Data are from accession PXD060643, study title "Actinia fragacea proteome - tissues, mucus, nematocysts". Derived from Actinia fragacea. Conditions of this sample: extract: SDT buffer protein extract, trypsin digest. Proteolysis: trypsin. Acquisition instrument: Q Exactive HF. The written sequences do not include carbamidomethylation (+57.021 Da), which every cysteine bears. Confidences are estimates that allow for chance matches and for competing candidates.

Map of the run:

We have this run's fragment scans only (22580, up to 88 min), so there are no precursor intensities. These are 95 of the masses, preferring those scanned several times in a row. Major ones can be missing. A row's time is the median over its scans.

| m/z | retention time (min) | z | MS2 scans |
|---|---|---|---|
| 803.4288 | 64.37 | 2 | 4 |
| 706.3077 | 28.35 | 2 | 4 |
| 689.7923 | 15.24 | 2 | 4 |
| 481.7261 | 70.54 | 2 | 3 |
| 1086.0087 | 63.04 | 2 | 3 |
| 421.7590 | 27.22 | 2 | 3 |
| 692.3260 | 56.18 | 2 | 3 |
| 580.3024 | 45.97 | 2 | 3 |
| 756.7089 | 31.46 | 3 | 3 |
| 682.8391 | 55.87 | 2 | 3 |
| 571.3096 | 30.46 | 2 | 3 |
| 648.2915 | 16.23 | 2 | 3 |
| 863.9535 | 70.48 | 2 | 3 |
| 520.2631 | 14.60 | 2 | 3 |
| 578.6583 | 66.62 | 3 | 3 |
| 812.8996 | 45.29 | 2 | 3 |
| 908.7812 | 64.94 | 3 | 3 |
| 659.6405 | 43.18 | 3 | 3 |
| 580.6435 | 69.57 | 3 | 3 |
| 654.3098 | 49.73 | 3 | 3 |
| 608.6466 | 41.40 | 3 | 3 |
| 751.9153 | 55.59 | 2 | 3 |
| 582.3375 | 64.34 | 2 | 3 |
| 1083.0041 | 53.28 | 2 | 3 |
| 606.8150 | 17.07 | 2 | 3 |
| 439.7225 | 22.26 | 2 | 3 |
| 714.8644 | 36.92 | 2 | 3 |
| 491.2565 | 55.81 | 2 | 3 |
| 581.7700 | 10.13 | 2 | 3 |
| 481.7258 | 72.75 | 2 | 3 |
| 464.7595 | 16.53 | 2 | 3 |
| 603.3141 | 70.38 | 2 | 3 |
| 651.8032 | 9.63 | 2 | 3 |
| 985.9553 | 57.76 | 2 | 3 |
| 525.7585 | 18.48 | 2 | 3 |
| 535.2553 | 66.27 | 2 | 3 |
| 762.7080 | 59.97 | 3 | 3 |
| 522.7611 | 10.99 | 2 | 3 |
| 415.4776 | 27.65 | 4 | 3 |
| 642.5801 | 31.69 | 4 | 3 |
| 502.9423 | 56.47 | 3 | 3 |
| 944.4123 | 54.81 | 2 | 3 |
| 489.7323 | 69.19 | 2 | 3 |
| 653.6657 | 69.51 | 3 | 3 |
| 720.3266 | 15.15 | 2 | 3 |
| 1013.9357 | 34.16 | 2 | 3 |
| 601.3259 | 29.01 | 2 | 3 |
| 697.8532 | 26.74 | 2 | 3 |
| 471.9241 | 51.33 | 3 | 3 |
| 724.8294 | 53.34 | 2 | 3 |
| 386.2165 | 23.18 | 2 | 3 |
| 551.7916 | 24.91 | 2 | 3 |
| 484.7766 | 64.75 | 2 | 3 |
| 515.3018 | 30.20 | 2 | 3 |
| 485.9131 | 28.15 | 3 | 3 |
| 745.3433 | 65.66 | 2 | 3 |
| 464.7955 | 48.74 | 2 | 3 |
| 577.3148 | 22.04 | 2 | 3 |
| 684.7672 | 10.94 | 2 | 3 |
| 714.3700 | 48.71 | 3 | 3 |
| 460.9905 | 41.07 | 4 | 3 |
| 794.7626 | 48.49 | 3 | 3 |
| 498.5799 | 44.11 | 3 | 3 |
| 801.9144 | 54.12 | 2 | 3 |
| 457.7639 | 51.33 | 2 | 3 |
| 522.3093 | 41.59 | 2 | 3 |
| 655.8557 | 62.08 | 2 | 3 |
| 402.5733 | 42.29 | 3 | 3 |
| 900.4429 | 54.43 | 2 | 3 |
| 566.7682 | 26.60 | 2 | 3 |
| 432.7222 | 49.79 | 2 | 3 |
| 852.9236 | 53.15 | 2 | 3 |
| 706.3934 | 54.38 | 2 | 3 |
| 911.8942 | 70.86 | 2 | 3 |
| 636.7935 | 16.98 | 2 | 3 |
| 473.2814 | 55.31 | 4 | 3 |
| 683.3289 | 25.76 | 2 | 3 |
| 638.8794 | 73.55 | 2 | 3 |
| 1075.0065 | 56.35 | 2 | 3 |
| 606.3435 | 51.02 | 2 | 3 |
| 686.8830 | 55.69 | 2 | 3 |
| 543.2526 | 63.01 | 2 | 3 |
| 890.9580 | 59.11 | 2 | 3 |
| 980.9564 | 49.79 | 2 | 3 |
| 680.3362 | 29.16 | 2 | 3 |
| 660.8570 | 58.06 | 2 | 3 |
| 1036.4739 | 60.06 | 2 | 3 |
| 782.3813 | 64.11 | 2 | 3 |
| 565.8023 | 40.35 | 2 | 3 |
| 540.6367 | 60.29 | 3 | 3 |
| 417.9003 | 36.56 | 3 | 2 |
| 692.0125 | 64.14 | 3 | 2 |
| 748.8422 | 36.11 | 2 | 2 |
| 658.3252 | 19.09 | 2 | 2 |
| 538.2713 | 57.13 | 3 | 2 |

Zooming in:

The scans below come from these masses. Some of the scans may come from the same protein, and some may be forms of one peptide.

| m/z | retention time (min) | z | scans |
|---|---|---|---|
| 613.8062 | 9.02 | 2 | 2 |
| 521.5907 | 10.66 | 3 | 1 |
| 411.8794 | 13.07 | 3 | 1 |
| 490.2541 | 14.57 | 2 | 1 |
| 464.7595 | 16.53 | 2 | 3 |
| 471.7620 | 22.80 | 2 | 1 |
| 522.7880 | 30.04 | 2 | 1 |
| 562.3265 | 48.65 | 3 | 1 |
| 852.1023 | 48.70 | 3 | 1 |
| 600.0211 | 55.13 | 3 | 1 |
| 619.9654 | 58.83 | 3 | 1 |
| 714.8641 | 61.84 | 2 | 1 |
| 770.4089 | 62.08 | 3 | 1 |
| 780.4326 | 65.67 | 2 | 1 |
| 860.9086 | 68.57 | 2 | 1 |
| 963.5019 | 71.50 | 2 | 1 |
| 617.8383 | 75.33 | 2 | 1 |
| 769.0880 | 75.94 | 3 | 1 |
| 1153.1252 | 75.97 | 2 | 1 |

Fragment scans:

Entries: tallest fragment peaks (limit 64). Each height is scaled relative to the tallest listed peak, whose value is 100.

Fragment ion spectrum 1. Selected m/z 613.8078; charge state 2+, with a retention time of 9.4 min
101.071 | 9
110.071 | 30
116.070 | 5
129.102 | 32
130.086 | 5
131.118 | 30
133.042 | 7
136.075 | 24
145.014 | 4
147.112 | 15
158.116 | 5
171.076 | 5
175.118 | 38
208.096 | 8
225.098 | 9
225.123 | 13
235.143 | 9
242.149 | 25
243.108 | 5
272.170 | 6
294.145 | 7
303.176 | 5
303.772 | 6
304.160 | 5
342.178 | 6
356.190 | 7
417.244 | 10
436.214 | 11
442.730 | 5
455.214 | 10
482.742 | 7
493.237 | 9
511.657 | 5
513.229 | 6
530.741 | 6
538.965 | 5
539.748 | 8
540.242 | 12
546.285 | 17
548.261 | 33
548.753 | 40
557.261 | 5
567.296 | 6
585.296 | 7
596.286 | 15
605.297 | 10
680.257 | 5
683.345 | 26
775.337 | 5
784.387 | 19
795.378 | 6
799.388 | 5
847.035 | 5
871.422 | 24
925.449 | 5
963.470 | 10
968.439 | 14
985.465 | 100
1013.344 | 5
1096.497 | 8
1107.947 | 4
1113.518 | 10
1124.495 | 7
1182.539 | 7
Peak annotations:
mz,ion
101.071,Imm-Q
110.071,Imm-H
175.118,y(1)
225.123,b(2)-NH3
242.149,b(2)
243.108,QN internal
304.160,y(2)
342.178,y(5) 2+
356.190,b(3)
417.244,y(3)
436.214,y(7) 2+
493.237,y(8) 2+
546.285,y(4)
548.261,y(9)-H2O 2+
548.753,y(9)-NH3 2+
557.261,y(9) 2+
605.297,precursor-NH3 2+
683.345,y(5)
784.387,y(6)
871.422,y(7)
968.439,y(8)-NH3
985.465,y(8)
1096.497,y(9)-NH3
1113.518,y(9)
Ranking:
1) IQNSTHELER: confident, 99%

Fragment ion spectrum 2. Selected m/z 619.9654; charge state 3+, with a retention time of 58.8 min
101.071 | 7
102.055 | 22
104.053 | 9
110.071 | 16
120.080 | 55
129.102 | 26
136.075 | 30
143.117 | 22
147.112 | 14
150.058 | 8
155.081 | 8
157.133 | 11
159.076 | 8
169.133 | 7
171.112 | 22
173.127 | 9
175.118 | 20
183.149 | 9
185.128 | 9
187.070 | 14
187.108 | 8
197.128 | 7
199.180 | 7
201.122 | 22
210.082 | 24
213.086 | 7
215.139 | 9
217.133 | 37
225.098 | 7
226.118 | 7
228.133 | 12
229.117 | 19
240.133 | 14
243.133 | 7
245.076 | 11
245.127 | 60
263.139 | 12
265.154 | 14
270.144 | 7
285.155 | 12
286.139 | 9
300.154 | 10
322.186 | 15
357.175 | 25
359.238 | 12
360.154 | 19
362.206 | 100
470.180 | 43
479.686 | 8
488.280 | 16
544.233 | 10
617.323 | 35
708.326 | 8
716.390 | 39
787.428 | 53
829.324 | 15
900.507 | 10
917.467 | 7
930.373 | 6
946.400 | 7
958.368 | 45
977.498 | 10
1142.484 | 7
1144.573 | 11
Peak annotations:
mz,ion
102.055,Imm-E
104.053,Imm-M
110.071,Imm-H
120.080,Imm-F
175.118,y(1)
225.098,b(2)
300.154,y(5)-H2O 2+
359.238,y(3)
360.154,PFD internal
470.180,b(4)
479.686,b(8) 2+
488.280,y(4)
617.323,y(5)
716.390,y(6)
787.428,y(7)
829.324,b(7)
900.507,y(8)
930.373,a(8)
958.368,b(8)
1142.484,b(10)
1144.573,y(10)
Ranking:
1) HSMNPFDEIAVEEAIR: confident, 99%

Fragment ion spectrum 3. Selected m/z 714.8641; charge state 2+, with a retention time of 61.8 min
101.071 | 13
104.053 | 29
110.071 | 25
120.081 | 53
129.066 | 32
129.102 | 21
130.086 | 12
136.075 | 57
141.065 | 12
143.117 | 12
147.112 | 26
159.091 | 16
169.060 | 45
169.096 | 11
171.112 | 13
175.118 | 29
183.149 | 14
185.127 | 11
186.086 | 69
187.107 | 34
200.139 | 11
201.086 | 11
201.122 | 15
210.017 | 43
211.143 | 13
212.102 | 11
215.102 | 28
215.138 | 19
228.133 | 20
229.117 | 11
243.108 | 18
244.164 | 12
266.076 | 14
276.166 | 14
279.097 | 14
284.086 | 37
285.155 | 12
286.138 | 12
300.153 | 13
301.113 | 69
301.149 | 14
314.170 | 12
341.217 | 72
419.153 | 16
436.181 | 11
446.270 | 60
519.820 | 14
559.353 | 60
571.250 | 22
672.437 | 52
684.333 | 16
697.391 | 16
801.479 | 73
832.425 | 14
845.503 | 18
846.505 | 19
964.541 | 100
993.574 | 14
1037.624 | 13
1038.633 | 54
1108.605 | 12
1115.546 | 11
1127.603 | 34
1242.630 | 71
Peak annotations:
mz,ion
101.071,Imm-Q
136.075,Imm-Y
143.117,LG-CO internal
169.060,b(2)-NH3
171.112,LG internal
175.118,y(1)
186.086,b(2)
215.138,LT internal
276.166,y(2)
279.097,DY internal
284.086,b(3)-NH3
301.113,b(3)
446.270,y(4)
559.353,y(5)
672.437,y(6)
801.479,y(7)
964.541,y(8)
1127.603,y(9)
1242.630,y(10)
Ranking:
1) GQDYYEILGLTR selected as M+1: confident, 99%

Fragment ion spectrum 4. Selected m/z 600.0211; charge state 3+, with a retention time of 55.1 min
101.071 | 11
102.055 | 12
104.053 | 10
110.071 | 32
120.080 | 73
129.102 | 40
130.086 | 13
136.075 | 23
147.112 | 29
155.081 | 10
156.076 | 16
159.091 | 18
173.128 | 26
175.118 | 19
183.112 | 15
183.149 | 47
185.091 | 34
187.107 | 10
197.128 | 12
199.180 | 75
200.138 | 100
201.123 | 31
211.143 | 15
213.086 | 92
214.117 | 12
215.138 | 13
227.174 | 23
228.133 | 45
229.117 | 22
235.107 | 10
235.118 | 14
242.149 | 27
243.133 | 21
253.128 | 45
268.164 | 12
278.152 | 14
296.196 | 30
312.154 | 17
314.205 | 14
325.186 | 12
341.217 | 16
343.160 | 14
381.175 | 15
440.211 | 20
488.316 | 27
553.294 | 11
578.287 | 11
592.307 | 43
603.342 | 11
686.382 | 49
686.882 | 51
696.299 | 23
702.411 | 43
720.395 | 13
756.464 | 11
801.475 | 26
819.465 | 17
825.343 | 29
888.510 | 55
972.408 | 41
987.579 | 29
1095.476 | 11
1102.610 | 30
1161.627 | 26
Peak annotations:
mz,ion
101.071,Imm-Q
129.102,y(1)-H2O
130.086,y(1)-NH3
136.075,Imm-Y
147.112,y(1)
199.180,a(2)
227.174,b(2)
296.196,b(3)-H2O
314.205,b(3)
325.186,PIN internal
343.160,IND internal
440.211,PIND internal
553.294,PINDI internal
592.307,y(5)
686.382,y(12) 2+
686.882,y(12) 2+ isotope
720.395,y(6)
819.465,y(7)
1161.627,y(10)
Ranking:
1) LISIPINDIVKPGYQK: confident, 99%

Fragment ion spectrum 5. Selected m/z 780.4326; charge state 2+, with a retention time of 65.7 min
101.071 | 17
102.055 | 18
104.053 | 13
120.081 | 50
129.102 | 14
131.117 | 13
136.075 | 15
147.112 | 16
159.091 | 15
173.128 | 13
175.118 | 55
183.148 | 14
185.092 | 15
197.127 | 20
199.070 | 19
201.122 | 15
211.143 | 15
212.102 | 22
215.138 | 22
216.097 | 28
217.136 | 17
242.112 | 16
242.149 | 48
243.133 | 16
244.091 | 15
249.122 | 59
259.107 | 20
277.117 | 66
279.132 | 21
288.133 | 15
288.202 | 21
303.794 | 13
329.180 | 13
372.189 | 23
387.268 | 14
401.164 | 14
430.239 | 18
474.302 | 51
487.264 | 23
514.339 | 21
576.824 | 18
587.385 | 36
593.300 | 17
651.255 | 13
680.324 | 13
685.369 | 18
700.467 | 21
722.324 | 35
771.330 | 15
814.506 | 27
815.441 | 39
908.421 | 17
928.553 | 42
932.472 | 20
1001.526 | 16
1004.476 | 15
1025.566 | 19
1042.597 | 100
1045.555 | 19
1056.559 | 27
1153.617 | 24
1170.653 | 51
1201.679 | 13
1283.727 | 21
Peak annotations:
mz,ion
101.071,Imm-Q
102.055,a(1)
120.081,Imm-F
173.128,LS-CO internal
175.118,y(1)
201.122,LS internal
242.149,LQ internal
249.122,a(2)
259.107,b(2)-H2O
277.117,b(2)
288.202,y(2)
372.189,b(3)-H2O
387.268,y(3)
474.302,y(4)
576.824,y(10)-H2O 2+
587.385,y(5)
700.467,y(6)
814.506,y(7)
928.553,y(8)
1025.566,y(9)-NH3
1042.597,y(9)
1153.617,y(10)-NH3
1170.653,y(10)
1283.727,y(11)
Ranking:
1) EFLQNNNLLSVIR: confident, 99%

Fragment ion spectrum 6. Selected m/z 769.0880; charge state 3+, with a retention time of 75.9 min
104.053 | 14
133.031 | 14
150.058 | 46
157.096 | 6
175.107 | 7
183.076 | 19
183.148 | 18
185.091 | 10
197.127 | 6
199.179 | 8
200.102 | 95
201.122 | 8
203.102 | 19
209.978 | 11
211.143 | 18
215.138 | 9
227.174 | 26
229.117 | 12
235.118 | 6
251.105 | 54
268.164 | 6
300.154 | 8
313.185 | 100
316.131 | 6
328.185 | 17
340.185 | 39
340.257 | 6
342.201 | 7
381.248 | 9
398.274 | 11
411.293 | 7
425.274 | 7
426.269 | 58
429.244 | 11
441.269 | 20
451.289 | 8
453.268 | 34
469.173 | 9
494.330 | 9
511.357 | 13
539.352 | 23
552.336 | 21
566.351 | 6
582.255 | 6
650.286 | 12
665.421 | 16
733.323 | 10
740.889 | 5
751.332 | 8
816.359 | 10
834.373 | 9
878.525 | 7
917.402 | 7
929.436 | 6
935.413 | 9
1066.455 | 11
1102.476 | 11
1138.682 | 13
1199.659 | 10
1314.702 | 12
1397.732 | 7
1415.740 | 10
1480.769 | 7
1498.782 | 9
Peak annotations:
mz,ion
104.053,Imm-M
150.058,y(1)
175.107,TT-CO internal
183.076,b(2)-NH3
183.148,LP-CO internal
185.091,TT-H2O internal
199.179,LL-CO internal
200.102,b(2)
203.102,TT internal
211.143,LP internal
227.174,LL internal
235.118,PH internal
251.105,y(2)
313.185,b(3)
340.185,PLE internal
340.257,LLL internal
342.201,EIV internal
398.274,a(4)
426.269,b(4)
453.268,LPLE internal
511.357,a(5)
539.352,b(5)
552.336,PLEIV internal
650.286,PHQDTA internal
665.421,PLEIVL internal
878.525,b(8)
1102.476,y(10)
Ranking:
1) AQLLLPLEIVLPHQDTATTTM: probable, 90%

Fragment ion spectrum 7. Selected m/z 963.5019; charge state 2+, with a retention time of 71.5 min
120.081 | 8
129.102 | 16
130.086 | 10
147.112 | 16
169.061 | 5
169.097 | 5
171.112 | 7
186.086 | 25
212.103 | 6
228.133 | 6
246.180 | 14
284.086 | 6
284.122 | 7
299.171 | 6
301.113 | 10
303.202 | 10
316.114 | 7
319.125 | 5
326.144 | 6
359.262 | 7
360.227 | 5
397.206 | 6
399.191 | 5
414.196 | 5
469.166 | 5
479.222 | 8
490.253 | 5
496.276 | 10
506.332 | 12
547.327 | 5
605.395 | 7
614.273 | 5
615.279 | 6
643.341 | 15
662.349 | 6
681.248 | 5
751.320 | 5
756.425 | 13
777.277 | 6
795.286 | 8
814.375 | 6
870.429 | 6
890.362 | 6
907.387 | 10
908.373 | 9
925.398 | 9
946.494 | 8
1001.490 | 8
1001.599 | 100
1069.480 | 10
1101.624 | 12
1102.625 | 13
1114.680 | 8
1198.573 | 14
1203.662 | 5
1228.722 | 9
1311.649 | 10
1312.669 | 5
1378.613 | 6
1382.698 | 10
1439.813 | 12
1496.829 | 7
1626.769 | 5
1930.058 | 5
Peak annotations:
mz,ion
120.081,Imm-F
129.102,y(1)-H2O
130.086,y(1)-NH3
147.112,y(1)
169.061,b(2)-H2O
169.097,PA internal
186.086,QG internal
212.103,PN internal
228.133,NI internal
246.180,y(2)
284.086,b(3)-H2O
284.122,PAD internal
301.113,GDQ internal
326.144,PNN internal
359.262,y(3)
360.227,IVF internal
397.206,IPAD internal
469.166,b(5)-H2O
496.276,PADIV internal
506.332,y(4)
605.395,y(5)
643.341,PADIVF internal
681.248,b(7)-NH3
795.286,b(8)-NH3
907.387,b(9)-H2O
908.373,b(9)-NH3
925.398,b(9)
1001.599,y(9)
1114.680,y(10)
1228.722,y(11)
1439.813,y(13)
1496.829,y(14)
Ranking:
1) EGDQGPNNIPADIVFIVK: confident, 99%

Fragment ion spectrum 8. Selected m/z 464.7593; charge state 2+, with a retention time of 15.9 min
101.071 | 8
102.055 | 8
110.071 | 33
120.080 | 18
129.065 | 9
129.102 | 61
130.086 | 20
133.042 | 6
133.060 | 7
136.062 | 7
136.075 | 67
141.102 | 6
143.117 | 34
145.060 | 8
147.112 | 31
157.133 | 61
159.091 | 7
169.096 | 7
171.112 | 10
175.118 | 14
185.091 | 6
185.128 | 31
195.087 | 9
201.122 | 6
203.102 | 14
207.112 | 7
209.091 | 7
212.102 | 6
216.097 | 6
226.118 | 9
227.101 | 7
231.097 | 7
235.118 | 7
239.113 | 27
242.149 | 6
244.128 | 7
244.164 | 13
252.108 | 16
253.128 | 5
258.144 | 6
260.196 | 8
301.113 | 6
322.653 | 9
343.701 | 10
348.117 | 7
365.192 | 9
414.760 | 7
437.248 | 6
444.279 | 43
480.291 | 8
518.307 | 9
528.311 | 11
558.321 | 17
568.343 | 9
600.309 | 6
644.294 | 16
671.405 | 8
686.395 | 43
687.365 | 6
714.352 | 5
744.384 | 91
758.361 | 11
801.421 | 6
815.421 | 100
Peak annotations:
mz,ion
102.055,Imm-E
129.102,y(1)-H2O
130.086,y(1)-NH3
147.112,y(1)
157.133,a(2)
185.128,b(2)
242.149,b(3)
260.196,y(2)
301.113,GEN internal
444.279,y(4)
558.321,y(5)
687.365,y(6)
744.384,y(7)
815.421,y(8)
Ranking:
1) IAGENPSLK: confident, 99%

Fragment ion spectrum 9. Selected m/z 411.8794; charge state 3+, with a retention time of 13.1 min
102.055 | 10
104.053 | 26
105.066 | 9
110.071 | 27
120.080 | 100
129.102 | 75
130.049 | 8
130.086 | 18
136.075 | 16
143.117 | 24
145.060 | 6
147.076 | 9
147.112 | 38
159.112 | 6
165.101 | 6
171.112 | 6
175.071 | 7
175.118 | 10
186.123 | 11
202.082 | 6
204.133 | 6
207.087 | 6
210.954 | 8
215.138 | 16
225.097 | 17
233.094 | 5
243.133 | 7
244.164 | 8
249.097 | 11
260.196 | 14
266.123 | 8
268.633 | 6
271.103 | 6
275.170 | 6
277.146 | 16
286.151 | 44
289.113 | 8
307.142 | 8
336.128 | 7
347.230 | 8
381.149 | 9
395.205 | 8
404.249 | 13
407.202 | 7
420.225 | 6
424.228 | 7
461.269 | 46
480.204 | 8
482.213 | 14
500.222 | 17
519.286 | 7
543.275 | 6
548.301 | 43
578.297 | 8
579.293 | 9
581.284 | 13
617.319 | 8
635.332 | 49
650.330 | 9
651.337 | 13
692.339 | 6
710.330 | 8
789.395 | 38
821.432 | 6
Peak annotations:
mz,ion
110.071,Imm-H
120.080,Imm-F
129.102,y(1)-H2O
130.086,y(1)-NH3
145.060,SG internal
147.076,SS-CO internal
147.112,y(1)
175.071,SS internal
202.082,SGG internal
207.087,HS-H2O internal
225.097,HS internal
260.196,y(2)
266.123,QH internal
289.113,SSGG internal
347.230,y(3)
404.249,y(4)
461.269,y(5)
482.213,b(4)-H2O
500.222,b(4)
548.301,y(6)
581.284,b(5)-H2O
617.319,y(7)-H2O
635.332,y(7)
821.432,y(9)
Ranking:
1) FQHSVSSGGSLK: confident, 99%

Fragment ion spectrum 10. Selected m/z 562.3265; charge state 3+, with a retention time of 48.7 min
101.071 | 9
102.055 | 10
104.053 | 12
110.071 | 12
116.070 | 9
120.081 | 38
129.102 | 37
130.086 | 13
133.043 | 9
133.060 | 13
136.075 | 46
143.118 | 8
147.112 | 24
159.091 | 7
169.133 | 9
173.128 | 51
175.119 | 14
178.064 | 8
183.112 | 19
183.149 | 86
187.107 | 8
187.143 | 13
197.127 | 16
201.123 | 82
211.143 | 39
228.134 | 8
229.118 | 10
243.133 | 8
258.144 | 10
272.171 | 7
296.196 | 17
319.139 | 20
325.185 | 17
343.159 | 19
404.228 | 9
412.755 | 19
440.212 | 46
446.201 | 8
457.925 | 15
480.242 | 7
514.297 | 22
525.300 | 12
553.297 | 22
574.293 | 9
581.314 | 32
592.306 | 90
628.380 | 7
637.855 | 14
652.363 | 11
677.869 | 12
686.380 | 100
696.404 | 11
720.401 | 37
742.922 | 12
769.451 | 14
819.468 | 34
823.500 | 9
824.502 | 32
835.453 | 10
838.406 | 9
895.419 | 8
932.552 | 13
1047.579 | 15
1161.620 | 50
Compared with scan 4, this peptide measures about 113.08 Da lighter. Shared peaks include scan 4's y(1), y(5), y(6), y(7), y(10) and y(12) 2+. Shifted by that mass: that scan's b(3) to 201.123 (b(2) here).
Peak annotations:
mz,ion
101.071,Imm-Q
129.102,y(1)-H2O
130.086,y(1)-NH3
136.075,Imm-Y
147.112,y(1)
173.128,a(2)
183.112,b(2)-H2O
183.149,IP-CO internal
201.123,b(2)
211.143,IP internal
228.134,IN internal
229.118,DI internal
258.144,y(2)-NH3
296.196,b(3)-H2O
325.185,PIN internal
343.159,IND internal
440.212,PIND internal
446.201,PGYQ internal
457.925,y(12) 3+
553.297,PINDI internal
581.314,y(10) 2+
592.306,y(5)
637.855,y(11) 2+
652.363,PINDIV internal
677.869,y(12)-NH3 2+
686.380,y(12) 2+
720.401,y(6)
742.922,y(13) 2+
819.468,y(7)
932.552,y(8)
1047.579,y(9)
1161.620,y(10)
Ranking:
1) ISIPINDIVKPGYQK: confident, 99%

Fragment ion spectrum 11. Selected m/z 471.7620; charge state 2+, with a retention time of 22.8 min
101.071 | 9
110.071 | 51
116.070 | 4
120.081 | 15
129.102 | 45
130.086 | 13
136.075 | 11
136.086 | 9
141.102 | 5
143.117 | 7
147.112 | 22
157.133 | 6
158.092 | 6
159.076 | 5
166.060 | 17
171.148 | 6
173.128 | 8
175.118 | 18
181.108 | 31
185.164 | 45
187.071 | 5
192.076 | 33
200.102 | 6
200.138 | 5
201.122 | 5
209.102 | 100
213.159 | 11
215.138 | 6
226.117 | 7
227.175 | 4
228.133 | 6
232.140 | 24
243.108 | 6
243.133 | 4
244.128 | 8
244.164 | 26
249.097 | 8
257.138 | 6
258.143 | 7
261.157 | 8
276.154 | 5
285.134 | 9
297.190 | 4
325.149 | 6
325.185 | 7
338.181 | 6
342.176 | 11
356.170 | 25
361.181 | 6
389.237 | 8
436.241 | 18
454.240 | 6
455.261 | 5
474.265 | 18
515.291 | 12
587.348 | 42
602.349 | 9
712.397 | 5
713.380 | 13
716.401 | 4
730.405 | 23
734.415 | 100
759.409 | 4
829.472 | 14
Peak annotations:
mz,ion
110.071,Imm-H
120.081,Imm-F
158.092,y(1)-NH3
159.076,EG-CO internal
175.118,y(1)
181.108,a(2)
187.071,EG internal
209.102,b(2)
215.138,LE-CO internal
227.175,IL internal
232.140,y(2)
243.133,LE internal
257.138,HF-CO internal
261.157,FI internal
285.134,HF internal
356.170,b(3)
361.181,y(3)
436.241,y(7) 2+
474.265,y(4)
587.348,y(5)
716.401,y(6)-H2O
734.415,y(6)
Ranking:
1) AHFILEGR: confident, 99%

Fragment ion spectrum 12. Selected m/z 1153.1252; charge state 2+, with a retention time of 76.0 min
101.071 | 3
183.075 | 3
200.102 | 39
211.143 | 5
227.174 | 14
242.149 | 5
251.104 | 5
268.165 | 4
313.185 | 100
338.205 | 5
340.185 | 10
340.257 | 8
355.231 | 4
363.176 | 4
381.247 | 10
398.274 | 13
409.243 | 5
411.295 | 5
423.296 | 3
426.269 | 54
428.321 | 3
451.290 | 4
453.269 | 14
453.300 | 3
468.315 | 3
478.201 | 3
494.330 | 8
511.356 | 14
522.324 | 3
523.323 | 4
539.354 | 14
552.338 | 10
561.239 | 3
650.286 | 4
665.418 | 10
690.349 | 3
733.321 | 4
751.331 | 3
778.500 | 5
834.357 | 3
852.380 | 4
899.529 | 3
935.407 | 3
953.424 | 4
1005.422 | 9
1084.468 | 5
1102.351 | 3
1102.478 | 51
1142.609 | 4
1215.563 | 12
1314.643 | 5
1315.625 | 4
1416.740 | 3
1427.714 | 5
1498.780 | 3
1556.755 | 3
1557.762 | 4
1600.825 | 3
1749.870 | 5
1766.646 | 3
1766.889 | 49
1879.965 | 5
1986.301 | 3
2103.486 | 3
The same neutral mass as scan 6, at another charge and at about the same time. Recurring here: that scan's b(2), b(3), b(4), b(5), y(2) and y(10).
Peak annotations:
mz,ion
101.071,Imm-Q
183.075,b(2)-NH3
200.102,b(2)
211.143,LP internal
227.174,LL internal
242.149,QL internal
251.104,y(2)
313.185,b(3)
340.185,PLE internal
340.257,LLL internal
355.231,QLL internal
363.176,PHQ internal
398.274,a(4)
409.243,b(4)-NH3
423.296,IVLP internal
426.269,b(4)
453.269,LPLE internal
468.315,QLLL internal
478.201,PHQD internal
511.356,a(5)
522.324,b(5)-NH3
539.354,b(5)
552.338,PLEIV internal
650.286,PHQDTA internal
665.418,PLEIVL internal
1005.422,y(9)
1084.468,y(10)-H2O
1102.478,y(10)
1215.563,y(11)
1427.714,y(13)
1556.755,y(14)
1557.762,y(14) isotope
1749.870,y(16)-NH3
1766.889,y(16)
1879.965,y(17)
Ranking:
1) AQLLLPLEIVLPHQDTATTTM: confident, 99%

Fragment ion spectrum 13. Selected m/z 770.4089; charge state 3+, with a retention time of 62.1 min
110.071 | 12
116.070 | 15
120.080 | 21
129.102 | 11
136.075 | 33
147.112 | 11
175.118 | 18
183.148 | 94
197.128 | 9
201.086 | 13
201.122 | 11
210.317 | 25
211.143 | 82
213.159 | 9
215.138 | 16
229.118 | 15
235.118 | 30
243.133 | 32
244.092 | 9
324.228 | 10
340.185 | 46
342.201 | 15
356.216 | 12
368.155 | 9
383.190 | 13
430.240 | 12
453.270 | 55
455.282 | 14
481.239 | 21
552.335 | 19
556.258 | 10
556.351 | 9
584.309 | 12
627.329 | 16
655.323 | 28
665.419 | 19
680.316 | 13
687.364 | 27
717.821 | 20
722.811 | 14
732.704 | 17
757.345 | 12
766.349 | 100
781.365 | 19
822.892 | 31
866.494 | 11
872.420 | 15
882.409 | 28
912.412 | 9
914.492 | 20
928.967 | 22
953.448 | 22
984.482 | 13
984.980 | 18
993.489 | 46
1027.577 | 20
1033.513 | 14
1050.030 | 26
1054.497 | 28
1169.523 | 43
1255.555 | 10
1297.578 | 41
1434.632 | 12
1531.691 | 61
Peak annotations:
mz,ion
110.071,Imm-H
175.118,y(1)
183.148,a(2)
211.143,b(2)
213.159,IV internal
215.138,LE-CO internal
235.118,PH internal
243.133,LE internal
244.092,QD internal
324.228,b(3)
340.185,PLE internal
342.201,EIV internal
356.216,LEI internal
453.270,b(4)
455.282,LEIV internal
552.335,PLEIV internal
665.419,b(6)
680.316,y(5)
717.821,y(12) 2+
732.704,y(19) 3+
757.345,y(13)-H2O 2+
766.349,y(13) 2+
781.365,y(6)
822.892,y(14) 2+
872.420,y(15) 2+
882.409,y(7)
928.967,y(16) 2+
953.448,y(8)
984.482,y(17)-H2O 2+
984.980,y(17)-NH3 2+
993.489,y(17) 2+
1050.030,y(18) 2+
1054.497,y(9)
1169.523,y(10)
1297.578,y(11)
1434.632,y(12)
1531.691,y(13)
Ranking:
1) LPLEIVLPHQDTATTTMCLR: confident, 99%

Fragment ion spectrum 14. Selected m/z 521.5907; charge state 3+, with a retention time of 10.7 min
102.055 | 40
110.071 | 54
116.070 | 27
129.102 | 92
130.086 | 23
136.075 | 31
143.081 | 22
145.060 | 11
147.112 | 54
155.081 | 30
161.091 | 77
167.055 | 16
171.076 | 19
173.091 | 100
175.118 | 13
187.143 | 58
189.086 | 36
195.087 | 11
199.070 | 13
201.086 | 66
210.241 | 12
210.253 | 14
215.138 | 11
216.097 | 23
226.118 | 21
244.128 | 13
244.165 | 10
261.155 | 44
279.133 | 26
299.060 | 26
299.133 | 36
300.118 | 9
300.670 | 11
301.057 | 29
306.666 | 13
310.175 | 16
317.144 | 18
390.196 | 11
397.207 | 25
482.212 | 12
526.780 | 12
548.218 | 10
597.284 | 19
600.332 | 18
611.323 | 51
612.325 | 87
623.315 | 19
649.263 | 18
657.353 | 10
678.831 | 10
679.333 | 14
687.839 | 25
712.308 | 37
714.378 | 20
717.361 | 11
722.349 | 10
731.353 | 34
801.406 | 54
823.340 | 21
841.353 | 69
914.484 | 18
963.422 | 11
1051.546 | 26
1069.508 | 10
Peak annotations: nothing assigned
Ranking: no confident match

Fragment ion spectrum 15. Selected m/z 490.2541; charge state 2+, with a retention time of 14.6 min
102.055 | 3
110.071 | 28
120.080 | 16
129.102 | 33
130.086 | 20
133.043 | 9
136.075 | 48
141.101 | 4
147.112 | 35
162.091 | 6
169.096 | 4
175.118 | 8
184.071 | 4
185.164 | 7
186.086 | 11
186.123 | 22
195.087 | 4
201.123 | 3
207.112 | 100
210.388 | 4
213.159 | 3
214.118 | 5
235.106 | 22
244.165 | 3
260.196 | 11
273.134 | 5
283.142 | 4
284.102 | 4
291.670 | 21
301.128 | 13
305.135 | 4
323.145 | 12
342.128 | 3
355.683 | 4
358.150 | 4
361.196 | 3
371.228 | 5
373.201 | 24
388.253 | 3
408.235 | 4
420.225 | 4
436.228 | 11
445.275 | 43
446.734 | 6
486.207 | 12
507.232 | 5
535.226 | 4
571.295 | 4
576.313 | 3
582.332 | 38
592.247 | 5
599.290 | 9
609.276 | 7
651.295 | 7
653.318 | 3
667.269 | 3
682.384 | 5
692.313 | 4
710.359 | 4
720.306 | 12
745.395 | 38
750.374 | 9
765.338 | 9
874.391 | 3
Peak annotations:
mz,ion
110.071,Imm-H
120.080,Imm-F
129.102,y(1)-H2O
130.086,y(1)-NH3
136.075,Imm-Y
147.112,y(1)
186.086,GQ internal
195.087,HG internal
207.112,a(2)
235.106,b(2)
260.196,y(2)
273.134,YH-CO internal
291.670,y(5) 2+
301.128,YH internal
323.145,HGQ internal
358.150,YHG internal
371.228,y(3)-NH3
373.201,y(6) 2+
388.253,y(3)
436.228,HGQI internal
445.275,y(4)
446.734,y(7) 2+
486.207,YHGQ internal
507.232,a(4)
535.226,b(4)
582.332,y(5)
592.247,b(5)
692.313,a(6)
720.306,b(6)
745.395,y(6)
Ranking:
1) SFYHGQIK: confident, 99%

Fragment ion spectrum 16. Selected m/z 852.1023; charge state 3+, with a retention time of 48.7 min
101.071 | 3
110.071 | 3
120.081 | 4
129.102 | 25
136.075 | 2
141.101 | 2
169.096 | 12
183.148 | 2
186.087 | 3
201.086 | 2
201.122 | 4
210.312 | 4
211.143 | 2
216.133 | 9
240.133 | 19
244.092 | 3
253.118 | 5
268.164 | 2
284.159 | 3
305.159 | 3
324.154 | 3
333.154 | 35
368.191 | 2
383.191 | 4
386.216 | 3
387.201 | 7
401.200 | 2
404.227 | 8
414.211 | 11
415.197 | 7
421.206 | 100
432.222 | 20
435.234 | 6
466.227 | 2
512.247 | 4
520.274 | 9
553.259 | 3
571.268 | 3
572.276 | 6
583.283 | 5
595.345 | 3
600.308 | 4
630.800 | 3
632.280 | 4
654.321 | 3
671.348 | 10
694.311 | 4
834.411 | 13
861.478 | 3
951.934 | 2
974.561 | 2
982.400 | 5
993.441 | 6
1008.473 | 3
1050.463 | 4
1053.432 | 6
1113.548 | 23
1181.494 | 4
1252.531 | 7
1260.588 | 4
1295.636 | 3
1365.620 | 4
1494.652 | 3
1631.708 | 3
Peak annotations:
mz,ion
101.071,Imm-Q
110.071,Imm-H
136.075,Imm-Y
201.122,b(2)
435.234,y(3)
595.345,b(11) 2+
694.311,y(6)
951.934,y(17) 2+
982.400,y(8)
1008.473,y(18) 2+
1053.432,y(9)
1113.548,y(20) 2+
1181.494,y(10)
1252.531,y(11)
1365.620,y(12)
1494.652,y(13)
1631.708,y(14)
Ranking:
1) LSKPILTGLHEIAQACQSGDYPR: probable, 90%
Probable second peptide in the scan: DQLEKPSTPAVEPLGPYTPECAR/3 at m/z 852.42, with b(2) 244.092, y(5) 632.280, y(8) 993.441, y(9) 1050.463, y(11) 1260.588, b(12) 1295.636

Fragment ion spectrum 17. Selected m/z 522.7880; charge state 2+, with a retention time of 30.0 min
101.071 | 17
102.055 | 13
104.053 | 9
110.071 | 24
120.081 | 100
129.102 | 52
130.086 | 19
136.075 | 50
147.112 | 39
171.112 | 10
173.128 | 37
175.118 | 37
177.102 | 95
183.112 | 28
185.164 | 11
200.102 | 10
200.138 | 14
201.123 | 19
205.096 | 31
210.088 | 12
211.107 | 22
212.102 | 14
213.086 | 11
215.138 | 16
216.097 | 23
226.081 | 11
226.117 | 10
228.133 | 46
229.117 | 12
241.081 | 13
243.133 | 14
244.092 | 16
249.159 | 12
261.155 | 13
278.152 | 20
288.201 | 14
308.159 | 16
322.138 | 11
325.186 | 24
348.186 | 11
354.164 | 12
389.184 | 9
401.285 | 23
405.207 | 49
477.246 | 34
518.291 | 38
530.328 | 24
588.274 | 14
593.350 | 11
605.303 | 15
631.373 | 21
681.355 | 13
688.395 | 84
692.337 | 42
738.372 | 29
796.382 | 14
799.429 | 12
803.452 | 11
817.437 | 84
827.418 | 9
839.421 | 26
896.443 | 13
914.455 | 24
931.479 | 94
Peak annotations:
mz,ion
102.055,Imm-E
175.118,y(1)
200.138,a(2)
211.107,b(2)-NH3
228.133,b(2)
288.201,y(2)
401.285,y(3)
530.328,y(4)
631.373,y(5)
688.395,y(6)
799.429,y(7)-H2O
817.437,y(7)
914.455,y(8)-NH3
931.479,y(8)
Ranking:
1) INEGTELLR: confident, 99%

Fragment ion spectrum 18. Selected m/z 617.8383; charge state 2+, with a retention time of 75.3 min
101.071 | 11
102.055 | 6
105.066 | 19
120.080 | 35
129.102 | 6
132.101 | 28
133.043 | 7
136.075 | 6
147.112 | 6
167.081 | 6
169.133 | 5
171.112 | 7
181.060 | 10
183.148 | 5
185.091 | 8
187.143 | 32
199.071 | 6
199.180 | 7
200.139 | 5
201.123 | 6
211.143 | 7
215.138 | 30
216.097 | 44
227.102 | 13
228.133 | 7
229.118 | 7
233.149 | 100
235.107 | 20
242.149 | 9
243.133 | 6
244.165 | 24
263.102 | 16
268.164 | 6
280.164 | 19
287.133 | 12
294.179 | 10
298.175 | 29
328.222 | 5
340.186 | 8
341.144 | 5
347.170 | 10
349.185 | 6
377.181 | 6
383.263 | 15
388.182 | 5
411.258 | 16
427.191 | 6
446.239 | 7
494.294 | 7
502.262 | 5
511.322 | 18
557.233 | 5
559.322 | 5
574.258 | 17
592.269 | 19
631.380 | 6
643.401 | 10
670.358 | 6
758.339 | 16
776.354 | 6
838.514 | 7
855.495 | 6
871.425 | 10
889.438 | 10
Peak annotations:
mz,ion
101.071,Imm-Q
120.080,Imm-F
132.101,y(1)
167.081,PS-H2O internal
185.091,PS internal
199.071,b(2)-NH3
201.123,SL internal
215.138,y(2)-H2O
216.097,b(2)
233.149,y(2)
280.164,PSL-H2O internal
287.133,b(3)
298.175,PSL internal
328.222,y(3)-H2O
377.181,ATGF internal
388.182,b(4)
411.258,PSLI internal
427.191,b(5)-H2O
574.258,b(6)-H2O
592.269,b(6)
643.401,y(6)
758.339,b(8)-H2O
776.354,b(8)
871.425,b(9)-H2O
889.438,b(9)
Ranking:
1) SQATGFPSLITI: confident, 99%

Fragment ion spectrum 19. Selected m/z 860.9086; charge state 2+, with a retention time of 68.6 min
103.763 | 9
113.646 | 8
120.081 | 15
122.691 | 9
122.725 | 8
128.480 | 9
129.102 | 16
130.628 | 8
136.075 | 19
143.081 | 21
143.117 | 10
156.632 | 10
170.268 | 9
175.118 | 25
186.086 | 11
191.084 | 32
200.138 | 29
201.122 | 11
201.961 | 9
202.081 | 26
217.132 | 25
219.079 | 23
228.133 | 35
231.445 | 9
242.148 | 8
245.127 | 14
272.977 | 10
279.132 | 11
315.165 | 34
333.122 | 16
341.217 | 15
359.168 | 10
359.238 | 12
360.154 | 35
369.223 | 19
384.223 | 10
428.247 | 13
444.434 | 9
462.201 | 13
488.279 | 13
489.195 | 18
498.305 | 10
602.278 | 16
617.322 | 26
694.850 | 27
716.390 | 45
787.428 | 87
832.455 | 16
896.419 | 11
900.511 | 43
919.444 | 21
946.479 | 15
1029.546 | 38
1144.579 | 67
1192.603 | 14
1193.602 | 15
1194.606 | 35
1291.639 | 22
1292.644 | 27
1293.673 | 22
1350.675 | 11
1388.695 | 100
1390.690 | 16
Compared with scan 2, the neutral mass is about 137.07 Da lighter. Recurring here: that scan's y(1), y(3), y(4), y(5), y(6), y(7), y(8) and y(10).
Peak annotations:
mz,ion
120.081,Imm-F
175.118,y(1)
191.084,a(2)
217.132,PF-CO internal
219.079,b(2)
245.127,PF internal
333.122,b(3)
359.168,NPF internal
359.238,y(3)
360.154,PFD internal
488.279,y(4)
489.195,PFDE internal
602.278,PFDEI internal
617.322,y(5)
694.850,y(12) 2+
716.390,y(6)
787.428,y(7)
900.511,y(8)
1029.546,y(9)
1144.579,y(10)
1291.639,y(11)
1292.644,y(11) isotope
1388.695,y(12)
Ranking:
1) SMNPFDEIAVEEAIR: probable, 90%

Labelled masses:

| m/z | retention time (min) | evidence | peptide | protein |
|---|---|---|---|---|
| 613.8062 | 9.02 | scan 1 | IQNSTHELER | Protein transport protein Sec31A (A0A6P8HC51) |
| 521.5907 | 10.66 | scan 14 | unknown | - |
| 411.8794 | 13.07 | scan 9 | FQHSVSSGGSLK | Uncharacterized protein LOC116293198 (A0A6P8HV39) |
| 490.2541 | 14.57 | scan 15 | SFYHGQIK | Uncharacterized protein LOC116286621 (A0A6P8GZW3) |
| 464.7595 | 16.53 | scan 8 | IAGENPSLK | Carbonic anhydrase (A0A6P8I9F7) |
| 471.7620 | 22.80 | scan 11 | AHFILEGR | Serine/threonine-protein phosphatase (A0A6P8ID42) |
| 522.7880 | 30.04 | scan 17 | INEGTELLR | Serine/threonine-protein phosphatase (A0A6P8ID42) |
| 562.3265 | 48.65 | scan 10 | ISIPINDIVKPGYQK | DnaJ homolog subfamily B member 13 (A0A6P8IVH7) |
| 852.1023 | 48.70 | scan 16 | LSKPILTGLHEIAQACQSGDYPR | Protein transport protein Sec31A (A0A6P8HC51) |
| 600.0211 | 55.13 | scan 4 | LISIPINDIVKPGYQK | DnaJ homolog subfamily B member 13 (A0A6P8IVH7) |
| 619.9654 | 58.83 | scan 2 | HSMNPFDEIAVEEAIR | Electron transfer flavoprotein subunit beta (A0A6P8HRF6) |
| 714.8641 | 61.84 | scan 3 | GQDYYEILGLTR selected as M+1 | DnaJ homolog subfamily B member 13 (A0A6P8IVH7) |
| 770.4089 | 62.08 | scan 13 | LPLEIVLPHQDTATTTMCLR | Uncharacterized protein LOC116293198 (A0A6P8HV39) |
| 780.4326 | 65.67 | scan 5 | EFLQNNNLLSVIR | Serine/threonine-protein phosphatase (A0A6P8ID42) |
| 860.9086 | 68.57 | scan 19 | SMNPFDEIAVEEAIR | Electron transfer flavoprotein subunit beta (A0A6P8HRF6) |
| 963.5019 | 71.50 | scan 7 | EGDQGPNNIPADIVFIVK | DnaJ homolog subfamily B member 13 (A0A6P8IVH7) |
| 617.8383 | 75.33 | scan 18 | SQATGFPSLITI | Serine/threonine-protein phosphatase (A0A6P8ID42) |
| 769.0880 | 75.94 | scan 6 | AQLLLPLEIVLPHQDTATTTM | Uncharacterized protein LOC116293198 (A0A6P8HV39) |
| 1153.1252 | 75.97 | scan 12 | AQLLLPLEIVLPHQDTATTTM | Uncharacterized protein LOC116293198 (A0A6P8HV39) |

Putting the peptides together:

- Scans 1 and 16: 2 peptides of Protein transport protein Sec31A (LOC116289901, A0A6P8HC51, Actinia tenebrosa). These scans cover residues 453-462 and 1199-1221 of its 1257 residues.
- Scans 2 and 19: 2 peptides of Electron transfer flavoprotein subunit beta (LOC116292106, A0A6P8HRF6, Actinia tenebrosa). These scans cover residues 36-51 of its 256 residues.
- Scans 3, 4, 7 and 10: 4 peptides of DnaJ homolog subfamily B member 13 (LOC116304531, A0A6P8IVH7, Actinia tenebrosa). These scans cover residues 2-13, 193-210 and 250-265 of its 309 residues.
- Scans 5, 11, 17 and 18: 4 peptides of Serine/threonine-protein phosphatase (LOC116299393, A0A6P8ID42, Actinia tenebrosa). These scans cover residues 45-52, 62-70, 264-276 and 291-302 of its 481 residues.
- Scans 6, 9, 12 and 13: 3 peptides of Uncharacterized protein LOC116293198 (LOC116293198, A0A6P8HV39, Actinia tenebrosa). These scans cover residues 115-150 of its 214 residues.